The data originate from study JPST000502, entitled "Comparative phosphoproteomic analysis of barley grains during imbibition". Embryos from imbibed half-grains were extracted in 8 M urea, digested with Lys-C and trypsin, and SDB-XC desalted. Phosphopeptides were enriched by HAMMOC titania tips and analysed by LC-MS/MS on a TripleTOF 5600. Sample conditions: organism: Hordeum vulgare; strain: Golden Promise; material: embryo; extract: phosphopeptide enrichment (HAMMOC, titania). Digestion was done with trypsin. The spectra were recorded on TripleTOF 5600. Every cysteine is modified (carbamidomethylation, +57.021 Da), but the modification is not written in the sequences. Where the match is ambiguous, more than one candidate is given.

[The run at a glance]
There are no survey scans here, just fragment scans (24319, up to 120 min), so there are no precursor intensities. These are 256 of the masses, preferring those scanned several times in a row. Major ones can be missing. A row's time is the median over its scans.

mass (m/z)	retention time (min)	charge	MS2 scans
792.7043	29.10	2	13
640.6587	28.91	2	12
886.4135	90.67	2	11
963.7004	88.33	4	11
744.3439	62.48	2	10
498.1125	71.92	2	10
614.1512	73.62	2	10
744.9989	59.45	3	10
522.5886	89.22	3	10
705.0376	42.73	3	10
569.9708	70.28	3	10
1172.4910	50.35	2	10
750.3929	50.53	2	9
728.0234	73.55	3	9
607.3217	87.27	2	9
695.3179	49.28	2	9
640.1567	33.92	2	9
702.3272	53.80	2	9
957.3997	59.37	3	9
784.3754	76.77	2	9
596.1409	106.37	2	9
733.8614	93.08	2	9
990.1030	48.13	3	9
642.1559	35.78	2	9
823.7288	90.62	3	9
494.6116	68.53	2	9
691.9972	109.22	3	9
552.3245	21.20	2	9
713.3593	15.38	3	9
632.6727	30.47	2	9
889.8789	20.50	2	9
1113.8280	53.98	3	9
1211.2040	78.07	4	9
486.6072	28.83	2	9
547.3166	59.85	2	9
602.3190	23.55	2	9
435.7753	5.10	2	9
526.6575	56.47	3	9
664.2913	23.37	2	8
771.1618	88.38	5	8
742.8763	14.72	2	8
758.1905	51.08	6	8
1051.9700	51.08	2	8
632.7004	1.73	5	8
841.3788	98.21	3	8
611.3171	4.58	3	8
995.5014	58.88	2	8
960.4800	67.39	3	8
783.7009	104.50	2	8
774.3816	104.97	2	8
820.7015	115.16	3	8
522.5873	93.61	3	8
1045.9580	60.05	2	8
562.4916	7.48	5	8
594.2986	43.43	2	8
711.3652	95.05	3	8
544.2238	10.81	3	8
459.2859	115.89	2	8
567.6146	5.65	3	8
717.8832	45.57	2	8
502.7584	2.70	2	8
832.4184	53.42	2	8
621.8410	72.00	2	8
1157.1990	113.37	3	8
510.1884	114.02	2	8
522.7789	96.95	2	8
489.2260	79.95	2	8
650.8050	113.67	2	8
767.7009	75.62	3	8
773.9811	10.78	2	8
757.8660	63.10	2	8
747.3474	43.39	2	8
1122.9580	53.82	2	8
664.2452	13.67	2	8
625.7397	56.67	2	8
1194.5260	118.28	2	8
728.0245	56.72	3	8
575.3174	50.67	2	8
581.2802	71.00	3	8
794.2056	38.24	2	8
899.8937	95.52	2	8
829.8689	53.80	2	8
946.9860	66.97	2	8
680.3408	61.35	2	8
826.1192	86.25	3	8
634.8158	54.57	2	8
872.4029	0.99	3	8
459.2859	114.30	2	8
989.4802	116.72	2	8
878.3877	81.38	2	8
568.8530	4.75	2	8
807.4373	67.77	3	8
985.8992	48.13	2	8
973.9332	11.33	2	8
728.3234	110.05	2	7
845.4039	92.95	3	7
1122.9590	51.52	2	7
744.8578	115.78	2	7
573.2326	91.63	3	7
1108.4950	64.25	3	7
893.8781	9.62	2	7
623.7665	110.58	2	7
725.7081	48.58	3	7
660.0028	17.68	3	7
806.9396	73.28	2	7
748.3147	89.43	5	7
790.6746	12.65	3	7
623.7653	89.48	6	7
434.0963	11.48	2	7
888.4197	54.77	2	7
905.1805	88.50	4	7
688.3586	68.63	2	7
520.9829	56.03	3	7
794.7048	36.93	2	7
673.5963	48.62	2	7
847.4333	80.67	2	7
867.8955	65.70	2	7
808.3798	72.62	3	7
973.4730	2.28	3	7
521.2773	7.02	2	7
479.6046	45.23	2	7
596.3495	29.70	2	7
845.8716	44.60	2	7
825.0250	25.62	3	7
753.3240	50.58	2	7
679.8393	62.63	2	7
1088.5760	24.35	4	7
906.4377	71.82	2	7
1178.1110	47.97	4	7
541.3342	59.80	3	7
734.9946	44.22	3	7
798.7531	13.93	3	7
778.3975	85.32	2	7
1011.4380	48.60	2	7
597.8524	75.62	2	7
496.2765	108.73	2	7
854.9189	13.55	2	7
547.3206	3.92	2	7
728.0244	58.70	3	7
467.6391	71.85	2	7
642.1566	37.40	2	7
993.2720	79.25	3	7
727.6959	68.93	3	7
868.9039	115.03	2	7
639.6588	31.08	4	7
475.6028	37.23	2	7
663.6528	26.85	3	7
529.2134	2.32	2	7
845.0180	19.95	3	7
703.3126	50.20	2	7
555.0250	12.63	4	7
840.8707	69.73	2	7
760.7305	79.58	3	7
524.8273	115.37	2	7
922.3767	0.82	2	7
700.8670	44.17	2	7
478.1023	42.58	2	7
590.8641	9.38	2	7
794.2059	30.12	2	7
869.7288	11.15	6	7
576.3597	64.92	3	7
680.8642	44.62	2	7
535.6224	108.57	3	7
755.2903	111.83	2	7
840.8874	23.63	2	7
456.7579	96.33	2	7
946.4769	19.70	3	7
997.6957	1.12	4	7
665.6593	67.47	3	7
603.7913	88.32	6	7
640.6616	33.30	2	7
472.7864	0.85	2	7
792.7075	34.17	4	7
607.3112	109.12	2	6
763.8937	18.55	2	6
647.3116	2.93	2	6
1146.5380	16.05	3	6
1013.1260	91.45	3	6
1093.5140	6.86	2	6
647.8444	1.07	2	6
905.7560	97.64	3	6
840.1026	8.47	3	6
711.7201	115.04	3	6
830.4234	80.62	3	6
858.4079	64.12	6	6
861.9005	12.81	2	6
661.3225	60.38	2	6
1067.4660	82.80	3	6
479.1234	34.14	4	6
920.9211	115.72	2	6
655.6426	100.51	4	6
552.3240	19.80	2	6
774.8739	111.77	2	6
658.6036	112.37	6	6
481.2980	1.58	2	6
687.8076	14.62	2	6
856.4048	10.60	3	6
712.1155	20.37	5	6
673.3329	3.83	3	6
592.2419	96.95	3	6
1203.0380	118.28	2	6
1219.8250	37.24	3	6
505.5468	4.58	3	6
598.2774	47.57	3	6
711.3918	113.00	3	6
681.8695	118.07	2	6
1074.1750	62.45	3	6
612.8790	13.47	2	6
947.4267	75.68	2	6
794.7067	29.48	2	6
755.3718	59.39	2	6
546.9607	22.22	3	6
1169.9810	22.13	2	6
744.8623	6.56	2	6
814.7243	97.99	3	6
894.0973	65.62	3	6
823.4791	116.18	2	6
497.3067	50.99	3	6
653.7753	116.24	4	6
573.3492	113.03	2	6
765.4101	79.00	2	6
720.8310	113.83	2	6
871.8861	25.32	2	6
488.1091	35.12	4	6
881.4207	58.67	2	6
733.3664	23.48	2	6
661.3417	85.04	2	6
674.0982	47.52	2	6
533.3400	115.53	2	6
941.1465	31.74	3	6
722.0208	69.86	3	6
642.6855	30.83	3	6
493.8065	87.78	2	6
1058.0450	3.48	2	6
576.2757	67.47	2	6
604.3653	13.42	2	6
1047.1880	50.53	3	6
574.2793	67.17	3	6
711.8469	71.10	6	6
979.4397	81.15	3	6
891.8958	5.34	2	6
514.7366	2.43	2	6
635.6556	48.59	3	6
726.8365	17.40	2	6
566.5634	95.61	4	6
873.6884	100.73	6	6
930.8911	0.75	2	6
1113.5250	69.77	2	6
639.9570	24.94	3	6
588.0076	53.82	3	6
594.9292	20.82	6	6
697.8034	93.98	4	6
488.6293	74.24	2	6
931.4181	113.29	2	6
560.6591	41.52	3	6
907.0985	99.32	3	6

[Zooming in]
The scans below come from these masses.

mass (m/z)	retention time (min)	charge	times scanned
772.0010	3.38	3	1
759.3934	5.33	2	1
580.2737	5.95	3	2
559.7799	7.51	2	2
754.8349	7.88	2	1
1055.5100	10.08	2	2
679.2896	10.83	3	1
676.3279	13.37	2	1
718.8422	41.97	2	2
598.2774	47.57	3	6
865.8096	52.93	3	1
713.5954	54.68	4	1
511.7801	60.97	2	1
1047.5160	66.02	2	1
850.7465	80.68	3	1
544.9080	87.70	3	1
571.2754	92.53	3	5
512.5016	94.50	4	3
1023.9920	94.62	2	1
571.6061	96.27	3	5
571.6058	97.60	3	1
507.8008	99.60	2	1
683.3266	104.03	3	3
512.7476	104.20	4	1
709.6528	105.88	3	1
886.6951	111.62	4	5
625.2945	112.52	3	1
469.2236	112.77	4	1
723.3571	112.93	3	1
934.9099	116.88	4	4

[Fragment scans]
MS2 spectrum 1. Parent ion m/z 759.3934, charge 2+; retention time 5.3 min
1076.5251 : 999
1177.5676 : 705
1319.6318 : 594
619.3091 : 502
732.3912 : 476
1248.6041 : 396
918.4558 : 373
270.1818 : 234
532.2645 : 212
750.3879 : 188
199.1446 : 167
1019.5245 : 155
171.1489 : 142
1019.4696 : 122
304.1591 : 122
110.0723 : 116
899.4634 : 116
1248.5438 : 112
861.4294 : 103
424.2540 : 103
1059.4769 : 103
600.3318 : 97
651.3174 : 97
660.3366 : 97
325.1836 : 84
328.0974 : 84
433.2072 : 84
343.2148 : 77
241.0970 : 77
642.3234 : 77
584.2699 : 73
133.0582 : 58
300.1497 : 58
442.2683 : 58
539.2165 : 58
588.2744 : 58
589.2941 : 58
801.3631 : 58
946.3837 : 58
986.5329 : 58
Rank 1: VVAATGTGELSVEER
Certainty: confident, 99%
Also possible: n/a
Assignments: y10 at 1076.5251, y11 at 1177.5676, y13 at 1319.6318, y5 at 619.3091, y6 at 732.3912, y12 at 1248.6041, y8 at 918.4558, b3 at 270.1818, y4 at 532.2645, prec-H2O^2 at 750.3879, b2 at 199.1446, a2 at 171.1489, y2 at 304.1591, y7 at 861.4294, b5-H2O at 424.2540, y10-NH3 at 1059.4769, b7 at 600.3318, y13-H2O^2 at 651.3174, y13^2 at 660.3366, y3 at 433.2072, b5 at 442.2683, y11^2 at 589.2941, b11 at 986.5329

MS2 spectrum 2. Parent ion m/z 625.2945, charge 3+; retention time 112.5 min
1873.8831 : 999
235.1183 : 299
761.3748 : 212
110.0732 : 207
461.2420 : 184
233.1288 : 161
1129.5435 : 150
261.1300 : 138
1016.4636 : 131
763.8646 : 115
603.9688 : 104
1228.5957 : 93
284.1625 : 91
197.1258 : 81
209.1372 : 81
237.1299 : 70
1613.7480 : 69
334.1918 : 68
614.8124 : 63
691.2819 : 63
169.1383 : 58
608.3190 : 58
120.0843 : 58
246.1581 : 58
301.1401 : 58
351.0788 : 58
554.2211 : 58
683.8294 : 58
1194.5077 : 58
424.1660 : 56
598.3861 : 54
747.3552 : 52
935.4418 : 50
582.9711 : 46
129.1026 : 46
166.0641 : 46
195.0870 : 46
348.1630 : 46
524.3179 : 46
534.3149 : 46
Rank 1: M[+15.9949]LSPHVLGM[+15.9949]DHYNTAR
Certainty: fairly confident, 90%
Also possible: n/a
Assignments: prec at 1873.8831, y6 at 761.3748, immonium H at 110.0732, y4 at 461.2420, a2 at 233.1288, y10-CH4SO at 1129.5435, b2 at 261.1300, y9-CH4SO at 1016.4636, y13^2 at 763.8646, prec-CH4SO^3 at 603.9688, b3-CH4SO at 284.1625, y14 at 1613.7480, int(PHV) at 334.1918, y2 at 246.1581, b3 at 348.1630

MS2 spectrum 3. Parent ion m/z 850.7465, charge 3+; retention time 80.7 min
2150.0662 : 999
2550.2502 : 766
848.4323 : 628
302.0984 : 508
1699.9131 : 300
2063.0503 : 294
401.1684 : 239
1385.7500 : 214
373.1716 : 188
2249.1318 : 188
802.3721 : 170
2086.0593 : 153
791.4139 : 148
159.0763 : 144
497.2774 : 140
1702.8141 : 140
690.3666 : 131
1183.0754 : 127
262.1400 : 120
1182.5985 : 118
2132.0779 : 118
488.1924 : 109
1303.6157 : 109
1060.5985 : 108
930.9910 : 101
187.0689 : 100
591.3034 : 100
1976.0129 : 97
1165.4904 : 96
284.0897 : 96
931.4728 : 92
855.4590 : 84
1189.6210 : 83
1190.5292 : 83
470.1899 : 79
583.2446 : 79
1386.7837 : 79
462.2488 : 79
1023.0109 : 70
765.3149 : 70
Rank 1: DADVSSDAM[+15.9949]TRPVELVGTVESIDK
Certainty: confident, 99%
Also possible: n/a
Assignments: y20 at 2150.0662, y8 at 848.4323, b3 at 302.0984, y19 at 2063.0503, b4 at 401.1684, y13 at 1385.7500, a4 at 373.1716, y21 at 2249.1318, b15^2 at 802.3721, y20-CH4SO at 2086.0593, y7 at 791.4139, a2 at 159.0763, b16 at 1702.8141, y6 at 690.3666, y2 at 262.1400, y22^2 at 1182.5985, y20-H2O at 2132.0779, b5 at 488.1924, y10 at 1060.5985, y17^2 at 930.9910, b2 at 187.0689, y5 at 591.3034, y18 at 1976.0129, b11 at 1165.4904, b3-H2O at 284.0897, y11 at 1189.6210, b5-H2O at 470.1899, b11^2 at 583.2446, y4 at 462.2488, y19-H2O^2 at 1023.0109

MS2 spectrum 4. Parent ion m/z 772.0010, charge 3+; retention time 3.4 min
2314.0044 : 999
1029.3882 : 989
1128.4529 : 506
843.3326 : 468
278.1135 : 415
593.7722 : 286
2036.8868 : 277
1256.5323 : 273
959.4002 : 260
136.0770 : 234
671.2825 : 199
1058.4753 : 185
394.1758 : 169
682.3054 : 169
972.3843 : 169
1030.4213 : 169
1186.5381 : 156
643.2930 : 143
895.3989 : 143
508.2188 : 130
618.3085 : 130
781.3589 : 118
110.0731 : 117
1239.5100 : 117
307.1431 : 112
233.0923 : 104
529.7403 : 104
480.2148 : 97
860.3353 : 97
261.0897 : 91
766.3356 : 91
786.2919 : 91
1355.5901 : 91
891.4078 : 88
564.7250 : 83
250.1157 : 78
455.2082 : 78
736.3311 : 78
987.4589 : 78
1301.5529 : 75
Rank 1: YNPSM[+15.9949]HNVVQVGEGDYNSCK
Certainty: confident, 99%
Also possible: n/a
Assignments: y9 at 1029.3882, y10 at 1128.4529, y7 at 843.3326, b2 at 278.1135, b10^2 at 593.7722, y18 at 2036.8868, y11 at 1256.5323, b8 at 959.4002, immonium Y at 136.0770, y5 at 671.2825, b9 at 1058.4753, y3 at 394.1758, y8 at 972.3843, b10 at 1186.5381, b11^2 at 643.2930, y4 at 508.2188, immonium H at 110.0731, y11-NH3 at 1239.5100, y2 at 307.1431, b9^2 at 529.7403, b8^2 at 480.2148, b7 at 860.3353, b2-NH3 at 261.0897, prec-NH3^3 at 766.3356, y12 at 1355.5901, y10^2 at 564.7250, a2 at 250.1157, b13^2 at 736.3311

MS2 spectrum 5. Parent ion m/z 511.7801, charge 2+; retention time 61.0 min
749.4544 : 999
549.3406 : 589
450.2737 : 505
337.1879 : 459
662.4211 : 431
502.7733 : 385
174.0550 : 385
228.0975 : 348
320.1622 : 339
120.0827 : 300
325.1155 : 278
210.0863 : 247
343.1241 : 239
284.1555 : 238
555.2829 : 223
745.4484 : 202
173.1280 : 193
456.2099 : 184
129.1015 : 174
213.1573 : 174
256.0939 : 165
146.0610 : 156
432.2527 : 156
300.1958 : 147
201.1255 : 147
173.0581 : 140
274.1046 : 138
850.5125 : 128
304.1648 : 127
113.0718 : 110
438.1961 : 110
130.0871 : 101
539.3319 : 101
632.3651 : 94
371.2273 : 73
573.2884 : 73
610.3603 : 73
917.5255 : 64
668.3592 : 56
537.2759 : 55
Rank 1: DGTSLVLW[+3.9949]K
Certainty: fairly confident, 90%
Also possible: n/a
Assignments: y6 at 749.4544, y4 at 549.3406, y3 at 450.2737, y2 at 337.1879, y5 at 662.4211, prec-H2O^2 at 502.7733, y2-NH3 at 320.1622, b4-H2O at 343.1241, b6-H2O at 555.2829, int(SL-CO) at 173.1280, b5-H2O at 456.2099, y1-H2O at 129.1015, b3-H2O at 256.0939, int(SL) at 201.1255, b2 at 173.0581, b3 at 274.1046, y7 at 850.5125, int(LW[+3.9949]) at 304.1648, y1-NH3 at 130.0871, b6 at 573.2884, b7-H2O at 668.3592

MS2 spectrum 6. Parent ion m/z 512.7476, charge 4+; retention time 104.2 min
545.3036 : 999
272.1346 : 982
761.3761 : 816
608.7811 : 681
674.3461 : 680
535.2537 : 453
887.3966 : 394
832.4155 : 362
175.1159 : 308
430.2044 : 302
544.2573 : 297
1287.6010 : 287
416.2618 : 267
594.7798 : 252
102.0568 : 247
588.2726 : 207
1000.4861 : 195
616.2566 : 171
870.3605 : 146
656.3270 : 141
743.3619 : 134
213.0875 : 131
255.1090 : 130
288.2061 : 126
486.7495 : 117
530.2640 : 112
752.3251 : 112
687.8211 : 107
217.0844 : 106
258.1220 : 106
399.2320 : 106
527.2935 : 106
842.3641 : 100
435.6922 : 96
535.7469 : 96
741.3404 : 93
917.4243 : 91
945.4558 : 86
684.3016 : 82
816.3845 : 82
Rank 1: R[+0.9840]NSRGEGEISEASEEQIR
Certainty: leaning, 75%
Also possible: RN[+0.9840]SRGEGEISEASEEQIR [doubtful, 20%]
Assignments for the leading candidate: y4 at 545.3036, b2 at 272.1346, y6 at 761.3761, b11^2 at 608.7811, y5 at 674.3461, b10-H2O^2 at 535.2537, b8 at 887.3966, y7 at 832.4155, y1 at 175.1159, int(SRGE) at 430.2044, b10^2 at 544.2573, b12 at 1287.6010, y3 at 416.2618, b9 at 1000.4861, b8-NH3 at 870.3605, y5-H2O at 656.3270, y6-H2O at 743.3619, b2-NH3 at 255.1090, y2 at 288.2061, b14^2 at 752.3251, b13^2 at 687.8211, y3-NH3 at 399.2320, y4-H2O at 527.2935, b8-NH3^2 at 435.6922, b10-NH3^2 at 535.7469, b7-NH3 at 741.3404, b6-NH3 at 684.3016

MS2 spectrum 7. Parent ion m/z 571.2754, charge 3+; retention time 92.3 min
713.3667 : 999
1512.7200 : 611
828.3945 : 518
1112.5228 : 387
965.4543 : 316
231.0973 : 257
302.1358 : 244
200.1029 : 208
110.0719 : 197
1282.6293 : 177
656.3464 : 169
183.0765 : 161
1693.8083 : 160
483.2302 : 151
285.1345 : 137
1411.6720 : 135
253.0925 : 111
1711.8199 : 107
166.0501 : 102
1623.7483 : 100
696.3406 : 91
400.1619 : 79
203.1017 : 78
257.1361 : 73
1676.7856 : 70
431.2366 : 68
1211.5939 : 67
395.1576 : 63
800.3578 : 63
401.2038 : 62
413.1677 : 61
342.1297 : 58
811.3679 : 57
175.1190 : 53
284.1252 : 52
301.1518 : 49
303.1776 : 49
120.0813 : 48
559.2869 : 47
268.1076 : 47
Rank 1: AQTEAVFHDGPQQQR
Certainty: confident, 99%
Also possible: n/a
Assignments: y6 at 713.3667, y13 at 1512.7200, y7 at 828.3945, y9 at 1112.5228, y8 at 965.4543, int(TE) at 231.0973, int(TEA) at 302.1358, b2 at 200.1029, immonium H at 110.0719, y11 at 1282.6293, y5 at 656.3464, b2-NH3 at 183.0765, y8^2 at 483.2302, int(FH) at 285.1345, y12 at 1411.6720, int(HD) at 253.0925, prec at 1711.8199, y14-NH3 at 1623.7483, y6-NH3 at 696.3406, int(FHD) at 400.1619, int(TE-CO) at 203.1017, y3 at 431.2366, y10 at 1211.5939, int(TEAV) at 401.2038, b4-NH3 at 413.1677, y7-NH3 at 811.3679, y1 at 175.1190, b3-NH3 at 284.1252, b3 at 301.1518, y2 at 303.1776, immonium F at 120.0813

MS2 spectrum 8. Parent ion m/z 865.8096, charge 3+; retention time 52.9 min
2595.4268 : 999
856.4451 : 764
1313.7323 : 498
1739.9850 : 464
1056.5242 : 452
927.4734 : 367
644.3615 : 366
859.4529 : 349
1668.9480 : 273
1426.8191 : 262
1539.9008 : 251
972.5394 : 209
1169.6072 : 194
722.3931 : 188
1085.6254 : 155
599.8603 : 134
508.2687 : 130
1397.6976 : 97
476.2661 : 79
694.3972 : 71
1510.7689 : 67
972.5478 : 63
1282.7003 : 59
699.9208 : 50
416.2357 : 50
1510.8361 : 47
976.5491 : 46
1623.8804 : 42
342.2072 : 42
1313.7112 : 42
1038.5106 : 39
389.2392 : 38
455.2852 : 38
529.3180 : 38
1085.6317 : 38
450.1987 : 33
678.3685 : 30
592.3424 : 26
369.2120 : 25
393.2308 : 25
Rank 1: RVHDTIHLLLDLLEAPDPASLEK
Certainty: confident, 99%
Also possible: n/a
Assignments: prec at 2595.4268, y8 at 856.4451, b11 at 1313.7323, b15 at 1739.9850, y10 at 1056.5242, y9 at 927.4734, y6 at 644.3615, b7 at 859.4529, b14 at 1668.9480, b12 at 1426.8191, b13 at 1539.9008, b8 at 972.5394, y11 at 1169.6072, b6 at 722.3931, b9 at 1085.6254, b10^2 at 599.8603, b4 at 508.2687, y13 at 1397.6976, y4 at 476.2661, a6 at 694.3972, y12 at 1282.7003, b17^2 at 976.5491, y15 at 1623.8804, y10-H2O at 1038.5106, y3 at 389.2392, int(LLLD) at 455.2852, int(PASL) at 369.2120, b3 at 393.2308

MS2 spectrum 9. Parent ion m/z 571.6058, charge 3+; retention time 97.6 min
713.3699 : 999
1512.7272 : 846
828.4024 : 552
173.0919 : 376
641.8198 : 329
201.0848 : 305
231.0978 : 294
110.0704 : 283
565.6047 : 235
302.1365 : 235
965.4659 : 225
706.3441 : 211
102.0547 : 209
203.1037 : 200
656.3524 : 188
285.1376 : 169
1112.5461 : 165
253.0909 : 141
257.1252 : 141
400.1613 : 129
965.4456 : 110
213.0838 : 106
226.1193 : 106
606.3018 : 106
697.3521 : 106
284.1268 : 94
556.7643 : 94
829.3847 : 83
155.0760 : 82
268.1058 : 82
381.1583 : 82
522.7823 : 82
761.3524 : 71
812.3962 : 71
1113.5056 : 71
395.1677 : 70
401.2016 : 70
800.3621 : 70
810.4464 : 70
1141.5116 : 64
Against scan 7, the neutral mass is about 0.99 Da heavier. The peaks in common include that scan's y5, y6, y7, y8 and y13. Shifted by that mass: scan 7's b3 to 302.1365.
Rank 1: AQ[+0.9840]TEAVFHDGPQQQR
Certainty: confident, 98%
Also possible: n/a
Assignments: y6 at 713.3699, y13 at 1512.7272, y7 at 828.4024, a2 at 173.0919, y11^2 at 641.8198, b2 at 201.0848, int(Q[+0.9840]T) at 231.0978, immonium H at 110.0704, prec-H2O^3 at 565.6047, b3 at 302.1365, y12^2 at 706.3441, immonium E at 102.0547, int(Q[+0.9840]T-CO) at 203.1037, y5 at 656.3524, int(FH) at 285.1376, int(QQ) at 257.1252, int(FHD) at 400.1613, y8 at 965.4456, int(PQ) at 226.1193, y10^2 at 606.3018, b3-H2O at 284.1268, y9^2 at 556.7643, int(TEAV) at 401.2016

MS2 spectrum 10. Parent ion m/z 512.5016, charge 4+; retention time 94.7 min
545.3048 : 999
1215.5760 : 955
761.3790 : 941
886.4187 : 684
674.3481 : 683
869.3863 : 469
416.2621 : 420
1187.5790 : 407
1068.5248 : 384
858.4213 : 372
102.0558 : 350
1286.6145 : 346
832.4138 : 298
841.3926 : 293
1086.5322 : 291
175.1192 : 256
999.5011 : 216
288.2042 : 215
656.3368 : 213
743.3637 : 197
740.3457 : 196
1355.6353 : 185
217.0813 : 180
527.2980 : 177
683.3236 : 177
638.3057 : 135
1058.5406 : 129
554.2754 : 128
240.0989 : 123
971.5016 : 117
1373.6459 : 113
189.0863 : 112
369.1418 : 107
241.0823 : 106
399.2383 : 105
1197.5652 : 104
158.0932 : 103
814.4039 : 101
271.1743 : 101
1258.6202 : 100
Rank 1: RNSRGEGEISEASEEQIR
Certainty: confident, 99%
Also possible: n/a
Assignments: y4 at 545.3048, b11 at 1215.5760, y6 at 761.3790, b8 at 886.4187, y5 at 674.3481, b8-NH3 at 869.3863, y3 at 416.2621, a11 at 1187.5790, b10-H2O at 1068.5248, a8 at 858.4213, immonium E at 102.0558, b12 at 1286.6145, y7 at 832.4138, b10 at 1086.5322, y1 at 175.1192, b9 at 999.5011, y2 at 288.2042, y5-H2O at 656.3368, y6-H2O at 743.3637, b7-NH3 at 740.3457, b13-H2O at 1355.6353, int(SE) at 217.0813, y4-H2O at 527.2980, b6-NH3 at 683.3236, a10 at 1058.5406, b5-NH3 at 554.2754, a9 at 971.5016, b13 at 1373.6459, int(SE-CO) at 189.0863, y3-NH3 at 399.2383, b11-H2O at 1197.5652, y1-NH3 at 158.0932, y7-H2O at 814.4039, y2-NH3 at 271.1743, a12 at 1258.6202

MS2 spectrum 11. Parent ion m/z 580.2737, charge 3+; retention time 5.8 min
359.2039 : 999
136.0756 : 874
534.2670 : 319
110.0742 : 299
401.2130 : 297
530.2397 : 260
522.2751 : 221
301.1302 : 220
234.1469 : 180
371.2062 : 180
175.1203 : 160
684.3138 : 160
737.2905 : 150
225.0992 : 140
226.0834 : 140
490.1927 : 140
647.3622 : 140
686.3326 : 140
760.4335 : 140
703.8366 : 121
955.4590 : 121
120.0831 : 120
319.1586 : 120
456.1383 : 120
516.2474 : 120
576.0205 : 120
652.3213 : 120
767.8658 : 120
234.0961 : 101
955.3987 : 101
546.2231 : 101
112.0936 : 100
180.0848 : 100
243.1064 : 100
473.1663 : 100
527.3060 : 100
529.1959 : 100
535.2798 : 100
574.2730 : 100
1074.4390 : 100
Rank 1: QNYTGQGDDLIYHSK
Certainty: fairly confident, 90%
Also possible: n/a
Assignments: immonium Y at 136.0756, y4 at 534.2670, immonium H at 110.0742, int(YH) at 301.1302, y2 at 234.1469, y3 at 371.2062, b2-H2O at 225.0992, b2-NH3 at 226.0834, b4-NH3 at 490.1927, y5 at 647.3622, y6 at 760.4335, y4-H2O at 516.2474, b5-H2O at 546.2231, b2 at 243.1064, prec-H2O^3 at 574.2730, b10-H2O at 1074.4390

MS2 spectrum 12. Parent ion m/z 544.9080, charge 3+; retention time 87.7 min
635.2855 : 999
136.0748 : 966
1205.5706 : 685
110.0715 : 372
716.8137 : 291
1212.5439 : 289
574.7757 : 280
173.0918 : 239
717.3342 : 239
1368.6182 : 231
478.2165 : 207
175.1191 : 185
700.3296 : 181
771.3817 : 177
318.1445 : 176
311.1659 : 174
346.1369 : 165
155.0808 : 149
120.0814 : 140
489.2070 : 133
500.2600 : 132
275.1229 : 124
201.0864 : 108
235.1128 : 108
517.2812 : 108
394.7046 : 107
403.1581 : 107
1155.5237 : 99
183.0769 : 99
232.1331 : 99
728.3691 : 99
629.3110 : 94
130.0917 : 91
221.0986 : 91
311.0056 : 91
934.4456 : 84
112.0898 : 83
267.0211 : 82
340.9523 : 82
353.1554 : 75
Rank 1: EAYGGGM[+15.9949]YAAEEGRR
Certainty: confident, 99%
Also possible: n/a
Assignments: y12^2 at 635.2855, immonium Y at 136.0748, y12-CH4SO at 1205.5706, y13^2 at 716.8137, y11 at 1212.5439, a2 at 173.0918, y13^3 at 478.2165, y1 at 175.1191, y7-NH3 at 771.3817, b3-H2O at 346.1369, y4-NH3 at 500.2600, b2 at 201.0864, y4 at 517.2812, y7^2 at 394.7046, b4-H2O at 403.1581, y10 at 1155.5237, b2-H2O at 183.0769, y8-NH3 at 934.4456

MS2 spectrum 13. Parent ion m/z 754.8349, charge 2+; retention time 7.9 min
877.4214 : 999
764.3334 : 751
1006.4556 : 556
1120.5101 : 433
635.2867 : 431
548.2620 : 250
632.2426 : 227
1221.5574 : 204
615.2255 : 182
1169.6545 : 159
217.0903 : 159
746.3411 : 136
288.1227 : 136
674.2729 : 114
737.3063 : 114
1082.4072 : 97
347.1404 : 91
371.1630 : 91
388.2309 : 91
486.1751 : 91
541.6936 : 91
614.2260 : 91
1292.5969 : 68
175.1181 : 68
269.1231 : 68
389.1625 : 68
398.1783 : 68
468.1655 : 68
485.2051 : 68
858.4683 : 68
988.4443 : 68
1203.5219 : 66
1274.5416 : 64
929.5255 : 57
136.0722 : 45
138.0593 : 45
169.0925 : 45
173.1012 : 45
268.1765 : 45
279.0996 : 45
Rank 1: TDATNELESCVNR
Certainty: confident, 99%
Also possible: n/a
Assignments: y7 at 877.4214, y6 at 764.3334, y8 at 1006.4556, y9 at 1120.5101, y5 at 635.2867, y4 at 548.2620, b6 at 632.2426, y10 at 1221.5574, b6-NH3 at 615.2255, b3 at 288.1227, int(SCV) at 347.1404, b4-H2O at 371.1630, y3 at 388.2309, b5-NH3 at 486.1751, y11 at 1292.5969, y1 at 175.1181, b4 at 389.1625, b5-H2O at 485.2051, y8-H2O at 988.4443, y10-H2O at 1203.5219

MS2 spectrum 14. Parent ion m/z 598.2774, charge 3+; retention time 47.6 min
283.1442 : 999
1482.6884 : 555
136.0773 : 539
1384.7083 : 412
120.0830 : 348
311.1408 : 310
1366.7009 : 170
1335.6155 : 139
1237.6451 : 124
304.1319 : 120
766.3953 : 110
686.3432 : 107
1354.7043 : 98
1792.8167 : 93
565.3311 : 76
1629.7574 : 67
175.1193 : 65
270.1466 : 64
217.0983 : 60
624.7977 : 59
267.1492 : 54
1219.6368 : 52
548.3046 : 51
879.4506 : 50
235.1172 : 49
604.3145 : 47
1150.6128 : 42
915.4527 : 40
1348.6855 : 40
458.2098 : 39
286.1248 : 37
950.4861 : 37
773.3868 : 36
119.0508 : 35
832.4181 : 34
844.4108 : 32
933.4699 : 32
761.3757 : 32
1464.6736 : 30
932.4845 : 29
Rank 1: YFFSSLAASSS[+79.9663]PHRR
Certainty: tentative, 60%
Also possible: YFFSSLAAS[+79.9663]SSPHRR [doubtful, 15%]; YFFSSLAASS[+79.9663]SPHRR [doubtful, 15%]
Assignments for the leading candidate: a2 at 283.1442, y13 at 1482.6884, immonium Y at 136.0773, y13-H3PO4 at 1384.7083, immonium F at 120.0830, b2 at 311.1408, y12 at 1335.6155, y12-H3PO4 at 1237.6451, y14-H3PO4^2 at 766.3953, prec at 1792.8167, y4 at 565.3311, y14 at 1629.7574, y1 at 175.1193, y11^2 at 624.7977, y4-NH3 at 548.3046, y8-H3PO4 at 879.4506, int(PH) at 235.1172, y11-H3PO4 at 1150.6128, b3 at 458.2098, y9-H3PO4 at 950.4861, y13-H2O at 1464.6736

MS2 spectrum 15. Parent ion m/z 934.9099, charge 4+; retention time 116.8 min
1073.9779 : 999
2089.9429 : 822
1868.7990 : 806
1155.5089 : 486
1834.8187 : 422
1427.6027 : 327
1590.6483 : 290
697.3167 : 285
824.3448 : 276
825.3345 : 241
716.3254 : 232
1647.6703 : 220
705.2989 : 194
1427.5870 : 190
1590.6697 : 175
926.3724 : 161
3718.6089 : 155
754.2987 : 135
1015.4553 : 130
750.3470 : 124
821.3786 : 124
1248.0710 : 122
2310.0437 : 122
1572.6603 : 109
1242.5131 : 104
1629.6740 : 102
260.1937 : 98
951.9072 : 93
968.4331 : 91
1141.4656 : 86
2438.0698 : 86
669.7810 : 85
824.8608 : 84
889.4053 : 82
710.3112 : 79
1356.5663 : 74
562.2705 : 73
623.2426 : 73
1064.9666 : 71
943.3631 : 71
Rank 1: DNQQHMATGTGTGGAYGPGTGTGGAYGQQGHAGMAGTGEK
Certainty: fairly confident, 90%
Also possible: n/a
Assignments: y24^2 at 1073.9779, y23 at 2089.9429, prec^2 at 1868.7990, y25^2 at 1155.5089, y20 at 1834.8187, b15 at 1427.6027, y23^3 at 697.3167, b17^2 at 824.3448, b7 at 825.3345, y24^3 at 716.3254, b17 at 1647.6703, b15-H2O^2 at 705.2989, b16 at 1590.6697, b8 at 926.3724, b6 at 754.2987, y11 at 1015.4553, y8 at 750.3470, y9 at 821.3786, y28^2 at 1248.0710, y25 at 2310.0437, b16-H2O at 1572.6603, b12 at 1242.5131, b17-H2O at 1629.6740, b20^2 at 951.9072, y21^2 at 968.4331, b11 at 1141.4656, y27 at 2438.0698, b14-H2O^2 at 669.7810, y19^2 at 889.4053, b14 at 1356.5663, b5 at 623.2426, y24-H2O^2 at 1064.9666

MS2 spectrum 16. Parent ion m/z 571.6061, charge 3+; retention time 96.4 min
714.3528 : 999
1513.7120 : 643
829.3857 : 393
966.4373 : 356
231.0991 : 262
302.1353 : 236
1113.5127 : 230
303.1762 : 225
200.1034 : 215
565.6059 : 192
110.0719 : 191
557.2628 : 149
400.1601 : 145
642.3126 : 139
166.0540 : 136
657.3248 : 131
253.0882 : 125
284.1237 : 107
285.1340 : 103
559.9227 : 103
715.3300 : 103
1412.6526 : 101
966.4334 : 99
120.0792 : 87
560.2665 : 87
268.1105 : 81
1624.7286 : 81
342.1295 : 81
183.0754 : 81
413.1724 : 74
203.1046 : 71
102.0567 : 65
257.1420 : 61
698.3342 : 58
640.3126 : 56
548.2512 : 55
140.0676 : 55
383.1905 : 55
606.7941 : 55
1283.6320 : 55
Against scan 7, this peptide measures about 0.99 Da heavier. Shared peaks include scan 7's b2 and y2. Shifted by that mass: scan 7's y5 to 657.3248, y6 to 714.3528, y7 to 829.3857, y8 to 966.4373, y9 to 1113.5127.
Rank 1: AQTEAVFHDGPQQ[+0.9840]QR
Certainty: leaning, 65%
Also possible: AQTEAVFHDGPQ[+0.9840]QQR [doubtful, 25%]
Assignments for the leading candidate: y6 at 714.3528, y13 at 1513.7120, y7 at 829.3857, y8 at 966.4373, int(TE) at 231.0991, int(TEA) at 302.1353, y9 at 1113.5127, y2 at 303.1762, b2 at 200.1034, prec-H2O^3 at 565.6059, immonium H at 110.0719, y9^2 at 557.2628, int(FHD) at 400.1601, y11^2 at 642.3126, y5 at 657.3248, b3-NH3 at 284.1237, int(FH) at 285.1340, y12 at 1412.6526, immonium F at 120.0792, y14-NH3 at 1624.7286, b2-NH3 at 183.0754, b4-NH3 at 413.1724, int(TE-CO) at 203.1046, immonium E at 102.0567, int(FH-CO) at 257.1420, y5-NH3 at 640.3126, y9-H2O^2 at 548.2512, y10^2 at 606.7941, y11 at 1283.6320

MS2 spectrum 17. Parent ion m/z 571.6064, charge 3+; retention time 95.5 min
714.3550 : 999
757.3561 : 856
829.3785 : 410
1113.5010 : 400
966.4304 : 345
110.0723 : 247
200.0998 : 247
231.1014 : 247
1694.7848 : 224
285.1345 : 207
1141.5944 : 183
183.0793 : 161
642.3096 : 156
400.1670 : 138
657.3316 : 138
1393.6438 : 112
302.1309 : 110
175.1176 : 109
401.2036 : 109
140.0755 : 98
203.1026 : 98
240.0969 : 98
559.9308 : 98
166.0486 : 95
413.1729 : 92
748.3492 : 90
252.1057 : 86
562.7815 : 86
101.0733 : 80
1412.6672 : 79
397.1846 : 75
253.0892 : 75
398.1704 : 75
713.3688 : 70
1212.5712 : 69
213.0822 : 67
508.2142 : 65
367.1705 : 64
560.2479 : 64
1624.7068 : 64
Rank 1: AQTEAVFHDGPQQQ[+0.9840]R
Certainty: doubtful, 35%
Also possible: AQTEAVFHDGPQQ[+0.9840]QR [doubtful, 35%]; AQTEAVFHDGPQ[+0.9840]QQR [doubtful, 30%]
Assignments for the leading candidate: y6 at 714.3550, y13^2 at 757.3561, y7 at 829.3785, y9 at 1113.5010, y8 at 966.4304, immonium H at 110.0723, b2 at 200.0998, int(FH) at 285.1345, b2-NH3 at 183.0793, y11^2 at 642.3096, y5 at 657.3316, y1 at 175.1176, int(TEAV) at 401.2036, b4-NH3 at 413.1729, y13-H2O^2 at 748.3492, y12 at 1412.6672, y10 at 1212.5712, y14-NH3 at 1624.7068

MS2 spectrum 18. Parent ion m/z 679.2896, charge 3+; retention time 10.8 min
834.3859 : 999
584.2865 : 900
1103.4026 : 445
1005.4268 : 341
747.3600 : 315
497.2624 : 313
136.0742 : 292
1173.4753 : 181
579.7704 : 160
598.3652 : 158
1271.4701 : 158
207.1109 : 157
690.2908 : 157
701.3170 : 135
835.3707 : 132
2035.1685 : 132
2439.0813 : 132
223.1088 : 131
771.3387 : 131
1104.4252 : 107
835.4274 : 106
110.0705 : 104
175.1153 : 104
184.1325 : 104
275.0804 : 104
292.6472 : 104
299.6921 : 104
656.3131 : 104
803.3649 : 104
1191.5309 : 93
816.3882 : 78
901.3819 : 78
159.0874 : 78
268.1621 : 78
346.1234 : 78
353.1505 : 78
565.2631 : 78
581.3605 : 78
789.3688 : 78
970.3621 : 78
Rank 1: SFDDRS[+79.9663]LSDVSYSGGHAR
Certainty: leaning, 75%
Also possible: S[+79.9663]FDDRSLSDVSYSGGHAR [doubtful, 10%]; something else [doubtful, 15%]
Assignments for the leading candidate: y8 at 834.3859, y6 at 584.2865, b9 at 1103.4026, b9-H3PO4 at 1005.4268, y7 at 747.3600, y5 at 497.2624, immonium Y at 136.0742, b11-H2O at 1271.4701, a2 at 207.1109, b6-H3PO4 at 690.2908, immonium H at 110.0705, y6^2 at 292.6472, b7-H3PO4 at 803.3649, b11-H3PO4 at 1191.5309, y8-H2O at 816.3882, y16^2 at 901.3819, b8-H2O at 970.3621

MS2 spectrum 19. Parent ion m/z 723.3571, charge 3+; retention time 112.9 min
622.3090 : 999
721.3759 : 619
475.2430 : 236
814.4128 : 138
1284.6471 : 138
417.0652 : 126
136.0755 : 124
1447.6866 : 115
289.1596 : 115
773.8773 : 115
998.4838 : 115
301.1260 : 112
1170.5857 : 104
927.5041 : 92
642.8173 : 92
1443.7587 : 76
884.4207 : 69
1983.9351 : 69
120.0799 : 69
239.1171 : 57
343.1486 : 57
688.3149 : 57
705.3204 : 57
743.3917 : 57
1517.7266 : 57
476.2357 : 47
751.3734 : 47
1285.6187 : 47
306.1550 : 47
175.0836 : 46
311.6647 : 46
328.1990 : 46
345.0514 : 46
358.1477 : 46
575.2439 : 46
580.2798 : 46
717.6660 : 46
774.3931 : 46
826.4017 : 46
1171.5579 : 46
Rank 1: ALEVTHYLGGENYVFWGGR
Certainty: confident, 99%
Also possible: n/a
Assignments: y5 at 622.3090, y6 at 721.3759, y4 at 475.2430, b7 at 814.4128, b12 at 1284.6471, immonium Y at 136.0755, b13 at 1447.6866, y3 at 289.1596, b14^2 at 773.8773, y8 at 998.4838, b11 at 1170.5857, b8 at 927.5041, b12^2 at 642.8173, y17 at 1983.9351, immonium F at 120.0799, y13 at 1517.7266

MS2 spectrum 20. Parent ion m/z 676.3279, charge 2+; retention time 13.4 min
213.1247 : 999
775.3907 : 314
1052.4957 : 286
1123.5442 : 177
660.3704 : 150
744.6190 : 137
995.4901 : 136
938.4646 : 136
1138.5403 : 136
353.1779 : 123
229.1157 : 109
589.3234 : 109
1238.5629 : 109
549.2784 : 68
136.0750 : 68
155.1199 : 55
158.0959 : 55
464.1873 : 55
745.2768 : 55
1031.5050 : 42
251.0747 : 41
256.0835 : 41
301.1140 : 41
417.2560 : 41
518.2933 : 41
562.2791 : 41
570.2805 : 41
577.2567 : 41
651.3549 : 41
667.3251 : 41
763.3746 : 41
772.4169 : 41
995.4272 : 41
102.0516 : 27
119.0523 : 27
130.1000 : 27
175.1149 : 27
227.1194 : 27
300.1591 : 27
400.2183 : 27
Rank 1: LDAGGYDAATIER
Certainty: confident, 99%
Also possible: n/a
Assignments: y7 at 775.3907, y10 at 1052.4957, y11 at 1123.5442, y6 at 660.3704, y9 at 995.4901, y8 at 938.4646, b2 at 229.1157, y5 at 589.3234, y12 at 1238.5629, immonium Y at 136.0750, int(DAGG) at 301.1140, y4 at 518.2933, y11^2 at 562.2791, b6 at 577.2567, prec-H2O^2 at 667.3251, b3 at 300.1591, y3-NH3 at 400.2183

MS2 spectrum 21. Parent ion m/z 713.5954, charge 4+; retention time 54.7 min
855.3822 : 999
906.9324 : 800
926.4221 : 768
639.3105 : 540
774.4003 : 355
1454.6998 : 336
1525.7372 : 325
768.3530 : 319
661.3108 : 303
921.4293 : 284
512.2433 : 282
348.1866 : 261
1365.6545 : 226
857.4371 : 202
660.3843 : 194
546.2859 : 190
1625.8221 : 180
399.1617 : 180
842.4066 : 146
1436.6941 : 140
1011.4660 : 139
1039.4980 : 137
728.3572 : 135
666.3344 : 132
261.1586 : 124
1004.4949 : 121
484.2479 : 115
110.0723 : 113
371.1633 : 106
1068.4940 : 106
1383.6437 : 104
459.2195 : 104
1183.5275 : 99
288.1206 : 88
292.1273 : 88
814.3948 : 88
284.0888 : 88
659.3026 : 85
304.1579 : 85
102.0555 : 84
Rank 1: SSSHIFGGTHLSATAATGELASEYQSNK
Certainty: confident, 99%
Also possible: n/a
Assignments: y7 at 855.3822, b19^2 at 906.9324, y8 at 926.4221, y5 at 639.3105, b15 at 1454.6998, b16 at 1525.7372, y6 at 768.3530, b5 at 512.2433, y3 at 348.1866, b14-H2O at 1365.6545, b4 at 399.1617, b18^2 at 842.4066, b15-H2O at 1436.6941, b10 at 1011.4660, y9 at 1039.4980, b21^3 at 666.3344, y2 at 261.1586, a5 at 484.2479, immonium H at 110.0723, y21^2 at 1068.4940, b14 at 1383.6437, y4-NH3 at 459.2195, int(TGE) at 288.1206, int(YQ) at 292.1273, b6 at 659.3026, immonium E at 102.0555

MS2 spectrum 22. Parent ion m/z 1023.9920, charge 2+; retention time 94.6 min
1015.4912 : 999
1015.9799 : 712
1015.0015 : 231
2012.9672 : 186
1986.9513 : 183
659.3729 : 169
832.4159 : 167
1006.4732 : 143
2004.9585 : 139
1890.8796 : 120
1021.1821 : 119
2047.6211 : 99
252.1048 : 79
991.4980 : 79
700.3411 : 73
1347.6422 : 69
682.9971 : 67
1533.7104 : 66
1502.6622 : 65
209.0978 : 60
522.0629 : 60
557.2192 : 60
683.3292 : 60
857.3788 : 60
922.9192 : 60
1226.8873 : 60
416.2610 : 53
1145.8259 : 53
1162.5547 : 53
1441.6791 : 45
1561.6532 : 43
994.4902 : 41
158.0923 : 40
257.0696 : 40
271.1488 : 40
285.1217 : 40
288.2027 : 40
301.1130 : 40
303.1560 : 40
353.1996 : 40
The same neutral mass as scan 10, at another charge and at about the same time. Recurring here: that scan's y2, y3 and y7.
Rank 1: RNSRGEGEISEASEEQIR
Certainty: fairly confident, 90%
Also possible: n/a
Assignments: prec-NH3^2 at 1015.4912, prec-H2O^2 at 1015.0015, y7 at 832.4159, y17 at 1890.8796, b6 at 700.3411, y12 at 1347.6422, y14 at 1533.7104, b14 at 1502.6622, b6-NH3 at 683.3292, y3 at 416.2610, y1-NH3 at 158.0923, b2 at 271.1488, y2 at 288.2027

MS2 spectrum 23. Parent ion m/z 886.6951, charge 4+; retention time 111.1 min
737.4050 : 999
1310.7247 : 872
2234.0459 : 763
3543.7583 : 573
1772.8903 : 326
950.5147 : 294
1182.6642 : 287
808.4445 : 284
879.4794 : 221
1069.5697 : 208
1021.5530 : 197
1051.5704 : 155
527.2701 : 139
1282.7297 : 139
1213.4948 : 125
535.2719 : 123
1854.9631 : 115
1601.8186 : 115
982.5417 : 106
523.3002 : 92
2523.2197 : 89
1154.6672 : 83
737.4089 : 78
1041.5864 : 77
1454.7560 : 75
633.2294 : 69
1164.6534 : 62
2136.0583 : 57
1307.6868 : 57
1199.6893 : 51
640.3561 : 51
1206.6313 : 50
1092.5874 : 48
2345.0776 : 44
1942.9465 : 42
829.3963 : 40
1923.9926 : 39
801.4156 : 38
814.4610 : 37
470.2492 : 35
Rank 1: APTPRPPPPASLQPDS[+79.9663]PGVFFTNAAAAAPLGSAHR
Certainty: confident, 99%
Also possible: n/a
Assignments: y7 at 737.4050, b13 at 1310.7247, y22 at 2234.0459, prec at 3543.7583, y10 at 950.5147, b12 at 1182.6642, y8 at 808.4445, y9 at 879.4794, b11 at 1069.5697, y11 at 1021.5530, b11-H2O at 1051.5704, y5 at 527.2701, a13 at 1282.7297, y19 at 1854.9631, y16 at 1601.8186, b10 at 982.5417, b5 at 523.3002, b24 at 2523.2197, a12 at 1154.6672, a11 at 1041.5864, y15 at 1454.7560, int(PDS[+79.9663]PGV) at 633.2294, b12-H2O at 1164.6534, y22-H3PO4 at 2136.0583, y14 at 1307.6868, y6 at 640.3561, y13 at 1206.6313, y12 at 1092.5874, y23-NH3 at 2345.0776, b19 at 1942.9465, y20-H3PO4 at 1923.9926, y16^2 at 801.4156, b8 at 814.4610, y4 at 470.2492

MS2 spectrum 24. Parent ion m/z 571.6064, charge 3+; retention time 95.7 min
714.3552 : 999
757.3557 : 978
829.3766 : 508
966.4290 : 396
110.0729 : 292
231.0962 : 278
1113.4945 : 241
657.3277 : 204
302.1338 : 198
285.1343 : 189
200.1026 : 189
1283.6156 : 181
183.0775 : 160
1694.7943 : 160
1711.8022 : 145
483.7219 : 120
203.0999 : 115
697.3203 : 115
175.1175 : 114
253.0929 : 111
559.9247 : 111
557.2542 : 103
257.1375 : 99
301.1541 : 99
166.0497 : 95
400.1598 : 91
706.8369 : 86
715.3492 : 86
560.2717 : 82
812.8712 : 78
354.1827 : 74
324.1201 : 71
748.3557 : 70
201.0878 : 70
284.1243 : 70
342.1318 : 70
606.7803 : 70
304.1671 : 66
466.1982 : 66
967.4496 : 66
Against scan 7, this peptide measures about 0.99 Da heavier. The peaks in common include that scan's b2, b3 and y1. Shifted by that mass: that scan's y2 to 304.1671, y5 to 657.3277, y6 to 714.3552, y7 to 829.3766, y8 to 966.4290.
Rank 1: AQTEAVFHDGPQQQ[+0.9840]R
Certainty: leaning, 65%
Also possible: AQTEAVFHDGPQQ[+0.9840]QR [doubtful, 15%]; AQTEAVFHDGPQ[+0.9840]QQR [doubtful, 15%]
Assignments for the leading candidate: y6 at 714.3552, y13^2 at 757.3557, y7 at 829.3766, y8 at 966.4290, immonium H at 110.0729, int(TE) at 231.0962, y9 at 1113.4945, y5 at 657.3277, int(TEA) at 302.1338, int(FH) at 285.1343, b2 at 200.1026, y11 at 1283.6156, b2-NH3 at 183.0775, y8^2 at 483.7219, int(TE-CO) at 203.0999, y6-NH3 at 697.3203, y1 at 175.1175, int(HD) at 253.0929, y9^2 at 557.2542, int(FH-CO) at 257.1375, b3 at 301.1541, int(FHD) at 400.1598, y12^2 at 706.8369, y4 at 560.2717, y14-NH3^2 at 812.8712, y13-H2O^2 at 748.3557, int(EA) at 201.0878, b3-NH3 at 284.1243, y10^2 at 606.7803, y2 at 304.1671

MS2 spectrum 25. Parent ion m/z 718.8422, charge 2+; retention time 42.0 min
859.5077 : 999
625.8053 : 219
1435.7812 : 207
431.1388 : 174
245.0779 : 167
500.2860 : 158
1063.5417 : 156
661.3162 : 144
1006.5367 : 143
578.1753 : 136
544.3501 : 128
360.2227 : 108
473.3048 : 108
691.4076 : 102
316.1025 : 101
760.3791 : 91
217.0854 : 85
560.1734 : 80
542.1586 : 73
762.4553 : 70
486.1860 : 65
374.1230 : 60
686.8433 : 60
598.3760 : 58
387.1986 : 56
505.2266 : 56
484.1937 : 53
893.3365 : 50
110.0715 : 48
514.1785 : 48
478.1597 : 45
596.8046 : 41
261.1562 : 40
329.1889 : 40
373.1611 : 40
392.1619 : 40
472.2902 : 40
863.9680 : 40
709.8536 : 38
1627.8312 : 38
Rank 1: DEEGM[+15.9949]PAFALVNK
Certainty: confident, 99%
Also possible: n/a
Assignments: y8 at 859.5077, b4 at 431.1388, b2 at 245.0779, int(PAFAL) at 500.2860, y10 at 1063.5417, y12^2 at 661.3162, y9 at 1006.5367, b5 at 578.1753, y5 at 544.3501, y3 at 360.2227, y4 at 473.3048, y6 at 691.4076, a2 at 217.0854, b5-H2O at 560.1734, y7 at 762.4553, b3 at 374.1230, prec-CH4SO^2 at 686.8433, b8 at 893.3365, b5-CH4SO at 514.1785, y11^2 at 596.8046, y2 at 261.1562

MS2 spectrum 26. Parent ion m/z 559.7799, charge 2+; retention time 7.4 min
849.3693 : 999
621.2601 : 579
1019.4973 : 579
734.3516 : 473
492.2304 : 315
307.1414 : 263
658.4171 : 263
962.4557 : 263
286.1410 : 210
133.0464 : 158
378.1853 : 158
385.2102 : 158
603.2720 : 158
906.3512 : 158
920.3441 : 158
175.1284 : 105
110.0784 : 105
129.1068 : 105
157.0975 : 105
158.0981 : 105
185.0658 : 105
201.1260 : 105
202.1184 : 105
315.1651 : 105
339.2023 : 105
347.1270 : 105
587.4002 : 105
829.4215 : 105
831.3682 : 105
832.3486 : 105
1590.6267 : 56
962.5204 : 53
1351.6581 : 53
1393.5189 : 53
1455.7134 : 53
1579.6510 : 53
Rank 1: VGIDLEGGACK
Certainty: confident, 99%
Also possible: n/a
Assignments: y8 at 849.3693, y6 at 621.2601, y10 at 1019.4973, y7 at 734.3516, y5 at 492.2304, y2 at 307.1414, y9 at 962.4557, int(GID) at 286.1410, y3 at 378.1853, b4 at 385.2102, b2 at 157.0975, y8-H2O at 831.3682, y8-NH3 at 832.3486

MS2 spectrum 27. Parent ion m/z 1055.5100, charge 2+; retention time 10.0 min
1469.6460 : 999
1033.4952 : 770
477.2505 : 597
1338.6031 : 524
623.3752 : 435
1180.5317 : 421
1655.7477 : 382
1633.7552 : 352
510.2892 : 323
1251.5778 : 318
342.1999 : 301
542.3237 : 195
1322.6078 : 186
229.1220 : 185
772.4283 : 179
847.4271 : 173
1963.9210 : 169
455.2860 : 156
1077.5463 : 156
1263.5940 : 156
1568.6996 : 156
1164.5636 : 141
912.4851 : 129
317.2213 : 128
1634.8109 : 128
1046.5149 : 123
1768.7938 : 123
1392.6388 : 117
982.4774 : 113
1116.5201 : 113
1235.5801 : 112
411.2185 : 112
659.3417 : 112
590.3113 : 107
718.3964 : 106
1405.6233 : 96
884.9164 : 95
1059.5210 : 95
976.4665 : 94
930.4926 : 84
Rank 1: DLILSVMSAM[+15.9949]GEEQICAVK
Certainty: confident, 99%
Also possible: n/a
Assignments: y13 at 1469.6460, y9 at 1033.4952, y4 at 477.2505, y12 at 1338.6031, b6-H2O at 623.3752, y10 at 1180.5317, y15 at 1655.7477, b15 at 1633.7552, y11 at 1251.5778, b3 at 342.1999, b5 at 542.3237, b2 at 229.1220, b7 at 772.4283, y7 at 847.4271, b18 at 1963.9210, b4 at 455.2860, b10 at 1077.5463, b12 at 1263.5940, y14 at 1568.6996, b9-H2O at 912.4851, y3 at 317.2213, prec-H2O^2 at 1046.5149, y16 at 1768.7938, b13 at 1392.6388, y6 at 718.3964, y16^2 at 884.9164, b10-H2O at 1059.5210, y8 at 976.4665, b9 at 930.4926

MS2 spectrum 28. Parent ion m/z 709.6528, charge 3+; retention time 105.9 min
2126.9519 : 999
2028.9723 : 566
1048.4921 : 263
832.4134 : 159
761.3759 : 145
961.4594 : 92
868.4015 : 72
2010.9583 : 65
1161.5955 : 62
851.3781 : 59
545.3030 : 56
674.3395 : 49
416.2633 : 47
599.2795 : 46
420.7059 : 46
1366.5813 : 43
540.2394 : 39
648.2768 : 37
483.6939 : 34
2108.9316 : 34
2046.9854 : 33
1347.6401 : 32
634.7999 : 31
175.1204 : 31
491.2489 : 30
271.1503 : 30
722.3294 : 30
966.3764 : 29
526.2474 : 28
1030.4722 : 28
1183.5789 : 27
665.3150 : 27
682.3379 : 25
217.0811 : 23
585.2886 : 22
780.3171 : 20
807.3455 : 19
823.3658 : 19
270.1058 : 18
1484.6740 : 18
Against scan 10, this peptide measures about 79.96 Da heavier. Shared peaks include that scan's y1, y3, y4, y5, y6 and y7. Shifted by that mass: scan 10's b8 to 966.3764, b12 to 1366.5813.
Rank 1: RNS[+79.9663]RGEGEISEASEEQIR
Certainty: confident, 99%
Also possible: n/a
Assignments: prec at 2126.9519, y9 at 1048.4921, y7 at 832.4134, y6 at 761.3759, y8 at 961.4594, b8-H3PO4 at 868.4015, y10 at 1161.5955, y4 at 545.3030, y5 at 674.3395, y3 at 416.2633, b11-H3PO4^2 at 599.2795, b12 at 1366.5813, b9^2 at 540.2394, b11^2 at 648.2768, b8^2 at 483.6939, y12 at 1347.6401, b12-H3PO4^2 at 634.7999, y1 at 175.1204, b9-H3PO4^2 at 491.2489, b2 at 271.1503, b8 at 966.3764, y9-H2O at 1030.4722, y12-H2O^2 at 665.3150, b6-H3PO4 at 682.3379, int(SE) at 217.0811, b6 at 780.3171, b15-H3PO4^2 at 807.3455, b14-H3PO4 at 1484.6740

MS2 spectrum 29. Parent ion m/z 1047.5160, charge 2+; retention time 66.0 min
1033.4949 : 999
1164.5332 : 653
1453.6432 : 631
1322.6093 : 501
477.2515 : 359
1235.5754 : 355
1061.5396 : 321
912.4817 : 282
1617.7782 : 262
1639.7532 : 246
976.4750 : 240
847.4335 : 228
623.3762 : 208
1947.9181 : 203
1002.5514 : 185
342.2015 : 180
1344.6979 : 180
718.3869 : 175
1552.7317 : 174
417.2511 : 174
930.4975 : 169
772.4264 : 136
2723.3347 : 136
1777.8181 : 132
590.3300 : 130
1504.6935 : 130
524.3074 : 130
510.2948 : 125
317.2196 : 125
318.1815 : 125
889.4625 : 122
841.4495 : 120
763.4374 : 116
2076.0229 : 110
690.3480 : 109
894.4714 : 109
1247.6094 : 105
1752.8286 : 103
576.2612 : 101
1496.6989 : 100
Against scan 27, this peptide measures about 15.99 Da lighter. Recurring here: scan 27's b7, b9, y3, y4, y6, y7, y8 and y9. Moved by the same mass: that scan's b10 to 1061.5396, b12 to 1247.6094, b15 to 1617.7782, b18 to 1947.9181, y10 to 1164.5332.
Rank 1: DLILSVMSAMGEEQICAVK
Certainty: confident, 99%
Also possible: n/a
Assignments: y9 at 1033.4949, y10 at 1164.5332, y13 at 1453.6432, y12 at 1322.6093, y4 at 477.2515, y11 at 1235.5754, b10 at 1061.5396, b9-H2O at 912.4817, b15 at 1617.7782, y15 at 1639.7532, y8 at 976.4750, y7 at 847.4335, b6-H2O at 623.3762, b18 at 1947.9181, b3 at 342.2015, y6 at 718.3869, y14 at 1552.7317, b9 at 930.4975, b7 at 772.4264, b16 at 1777.8181, y5 at 590.3300, b14 at 1504.6935, b5-H2O at 524.3074, y3 at 317.2196, b8-H2O at 841.4495, b12 at 1247.6094, y16 at 1752.8286

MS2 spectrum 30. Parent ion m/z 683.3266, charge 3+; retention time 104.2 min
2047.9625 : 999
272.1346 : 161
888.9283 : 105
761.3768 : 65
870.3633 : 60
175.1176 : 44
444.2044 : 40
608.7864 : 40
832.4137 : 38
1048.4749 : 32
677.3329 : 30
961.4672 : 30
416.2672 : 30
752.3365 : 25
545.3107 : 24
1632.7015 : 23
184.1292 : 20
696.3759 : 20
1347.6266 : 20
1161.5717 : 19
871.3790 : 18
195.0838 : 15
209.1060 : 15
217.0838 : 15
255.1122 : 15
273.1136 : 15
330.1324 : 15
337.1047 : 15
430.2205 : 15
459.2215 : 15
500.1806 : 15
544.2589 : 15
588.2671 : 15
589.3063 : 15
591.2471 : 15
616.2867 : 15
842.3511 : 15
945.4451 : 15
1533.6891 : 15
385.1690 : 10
Relative to scan 10, this peptide measures about 0.98 Da heavier. Recurring here: scan 10's y1, y3, y4, y6 and y7.
Rank 1: RN[+0.9840]SRGEGEISEASEEQIR
Certainty: confident, 99%
Also possible: n/a
Assignments: prec at 2047.9625, b2 at 272.1346, y16^2 at 888.9283, y6 at 761.3768, b8-NH3 at 870.3633, y1 at 175.1176, b8^2 at 444.2044, b11^2 at 608.7864, y7 at 832.4137, y9 at 1048.4749, prec-H2O^3 at 677.3329, y8 at 961.4672, y3 at 416.2672, b14^2 at 752.3365, y4 at 545.3107, b15 at 1632.7015, y12 at 1347.6266, y10 at 1161.5717, b2-NH3 at 255.1122, b10^2 at 544.2589, y14 at 1533.6891

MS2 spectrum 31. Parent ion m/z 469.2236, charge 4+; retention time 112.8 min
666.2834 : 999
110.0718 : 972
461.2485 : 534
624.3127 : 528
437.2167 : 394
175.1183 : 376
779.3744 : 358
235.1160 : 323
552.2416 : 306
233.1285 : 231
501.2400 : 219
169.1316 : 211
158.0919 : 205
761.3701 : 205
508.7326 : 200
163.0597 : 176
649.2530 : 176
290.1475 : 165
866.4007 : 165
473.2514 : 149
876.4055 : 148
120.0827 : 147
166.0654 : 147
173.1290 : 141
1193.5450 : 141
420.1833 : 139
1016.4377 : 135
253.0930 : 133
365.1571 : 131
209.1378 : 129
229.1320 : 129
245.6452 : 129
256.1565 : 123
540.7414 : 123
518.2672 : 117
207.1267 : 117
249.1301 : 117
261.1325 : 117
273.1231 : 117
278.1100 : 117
Rank 1: M[+15.9949]LSPHVLGM[+15.9949]DHYNTAR
Certainty: fairly confident, 90%
Also possible: n/a
Assignments: immonium H at 110.0718, y4 at 461.2485, y5 at 624.3127, y1 at 175.1183, a2 at 233.1285, y1-NH3 at 158.0919, y6 at 761.3701, y7 at 876.4055, y10 at 1193.5450, y2-NH3 at 229.1320
Likely also present: ASLNDFDR, 2+, precursor 469.22. Ions: y2 at 290.1475, y3 at 437.2167, y4 at 552.2416, y5 at 666.2834, y6 at 779.3744, y7 at 866.4007

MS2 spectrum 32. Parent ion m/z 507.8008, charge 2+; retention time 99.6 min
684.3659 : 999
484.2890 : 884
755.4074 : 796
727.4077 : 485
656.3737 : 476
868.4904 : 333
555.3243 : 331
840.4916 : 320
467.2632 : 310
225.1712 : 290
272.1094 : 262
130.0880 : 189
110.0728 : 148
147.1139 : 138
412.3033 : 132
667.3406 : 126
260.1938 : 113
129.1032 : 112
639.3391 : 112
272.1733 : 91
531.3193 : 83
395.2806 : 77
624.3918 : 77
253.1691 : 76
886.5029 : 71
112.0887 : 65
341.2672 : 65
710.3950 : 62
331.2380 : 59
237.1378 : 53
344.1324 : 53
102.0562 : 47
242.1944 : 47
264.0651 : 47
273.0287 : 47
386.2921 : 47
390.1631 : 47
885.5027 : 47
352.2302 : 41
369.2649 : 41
Rank 1: RLVDAEALK
Certainty: confident, 99%
Also possible: n/a
Assignments: b6 at 684.3659, b4 at 484.2890, b7 at 755.4074, y7-H2O at 727.4077, a6 at 656.3737, b8 at 868.4904, b5 at 555.3243, y8-H2O at 840.4916, b4-NH3 at 467.2632, y1-NH3 at 130.0880, y1 at 147.1139, b6-NH3 at 667.3406, y2 at 260.1938, y1-H2O at 129.1032, y5 at 531.3193, b2-NH3 at 253.1691, immonium R-NH3 at 112.0887, a3 at 341.2672, y3 at 331.2380, immonium E at 102.0562, a2 at 242.1944, b3-NH3 at 352.2302, b3 at 369.2649

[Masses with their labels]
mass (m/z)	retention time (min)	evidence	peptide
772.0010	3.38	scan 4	YNPSM[+15.9949]HNVVQVGEGDYNSCK
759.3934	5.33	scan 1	VVAATGTGELSVEER
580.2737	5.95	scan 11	QNYTGQGDDLIYHSK
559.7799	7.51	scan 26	VGIDLEGGACK
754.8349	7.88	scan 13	TDATNELESCVNR
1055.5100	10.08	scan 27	DLILSVMSAM[+15.9949]GEEQICAVK
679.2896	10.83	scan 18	SFDDRS[+79.9663]LSDVSYSGGHAR (site uncertain)
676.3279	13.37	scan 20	LDAGGYDAATIER
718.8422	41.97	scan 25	DEEGM[+15.9949]PAFALVNK
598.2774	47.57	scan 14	YFFSSLAASSS[+79.9663]PHRR (site uncertain)
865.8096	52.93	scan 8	RVHDTIHLLLDLLEAPDPASLEK
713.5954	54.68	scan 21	SSSHIFGGTHLSATAATGELASEYQSNK
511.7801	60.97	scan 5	DGTSLVLW[+3.9949]K
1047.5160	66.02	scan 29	DLILSVMSAMGEEQICAVK
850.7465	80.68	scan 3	DADVSSDAM[+15.9949]TRPVELVGTVESIDK
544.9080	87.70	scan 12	EAYGGGM[+15.9949]YAAEEGRR
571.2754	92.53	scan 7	AQTEAVFHDGPQQQR
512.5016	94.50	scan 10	RNSRGEGEISEASEEQIR
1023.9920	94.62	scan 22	RNSRGEGEISEASEEQIR
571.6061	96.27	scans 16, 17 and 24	AQTEAVFHDGPQQ[+0.9840]QR (site uncertain)
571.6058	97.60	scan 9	AQ[+0.9840]TEAVFHDGPQQQR
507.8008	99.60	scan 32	RLVDAEALK
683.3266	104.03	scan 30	RN[+0.9840]SRGEGEISEASEEQIR
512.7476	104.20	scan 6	R[+0.9840]NSRGEGEISEASEEQIR (site uncertain)
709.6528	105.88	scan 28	RNS[+79.9663]RGEGEISEASEEQIR
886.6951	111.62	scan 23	APTPRPPPPASLQPDS[+79.9663]PGVFFTNAAAAAPLGSAHR
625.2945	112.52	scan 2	M[+15.9949]LSPHVLGM[+15.9949]DHYNTAR
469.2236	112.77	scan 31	M[+15.9949]LSPHVLGM[+15.9949]DHYNTAR
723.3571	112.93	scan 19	ALEVTHYLGGENYVFWGGR
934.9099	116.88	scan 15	DNQQHMATGTGTGGAYGPGTGTGGAYGQQGHAGMAGTGEK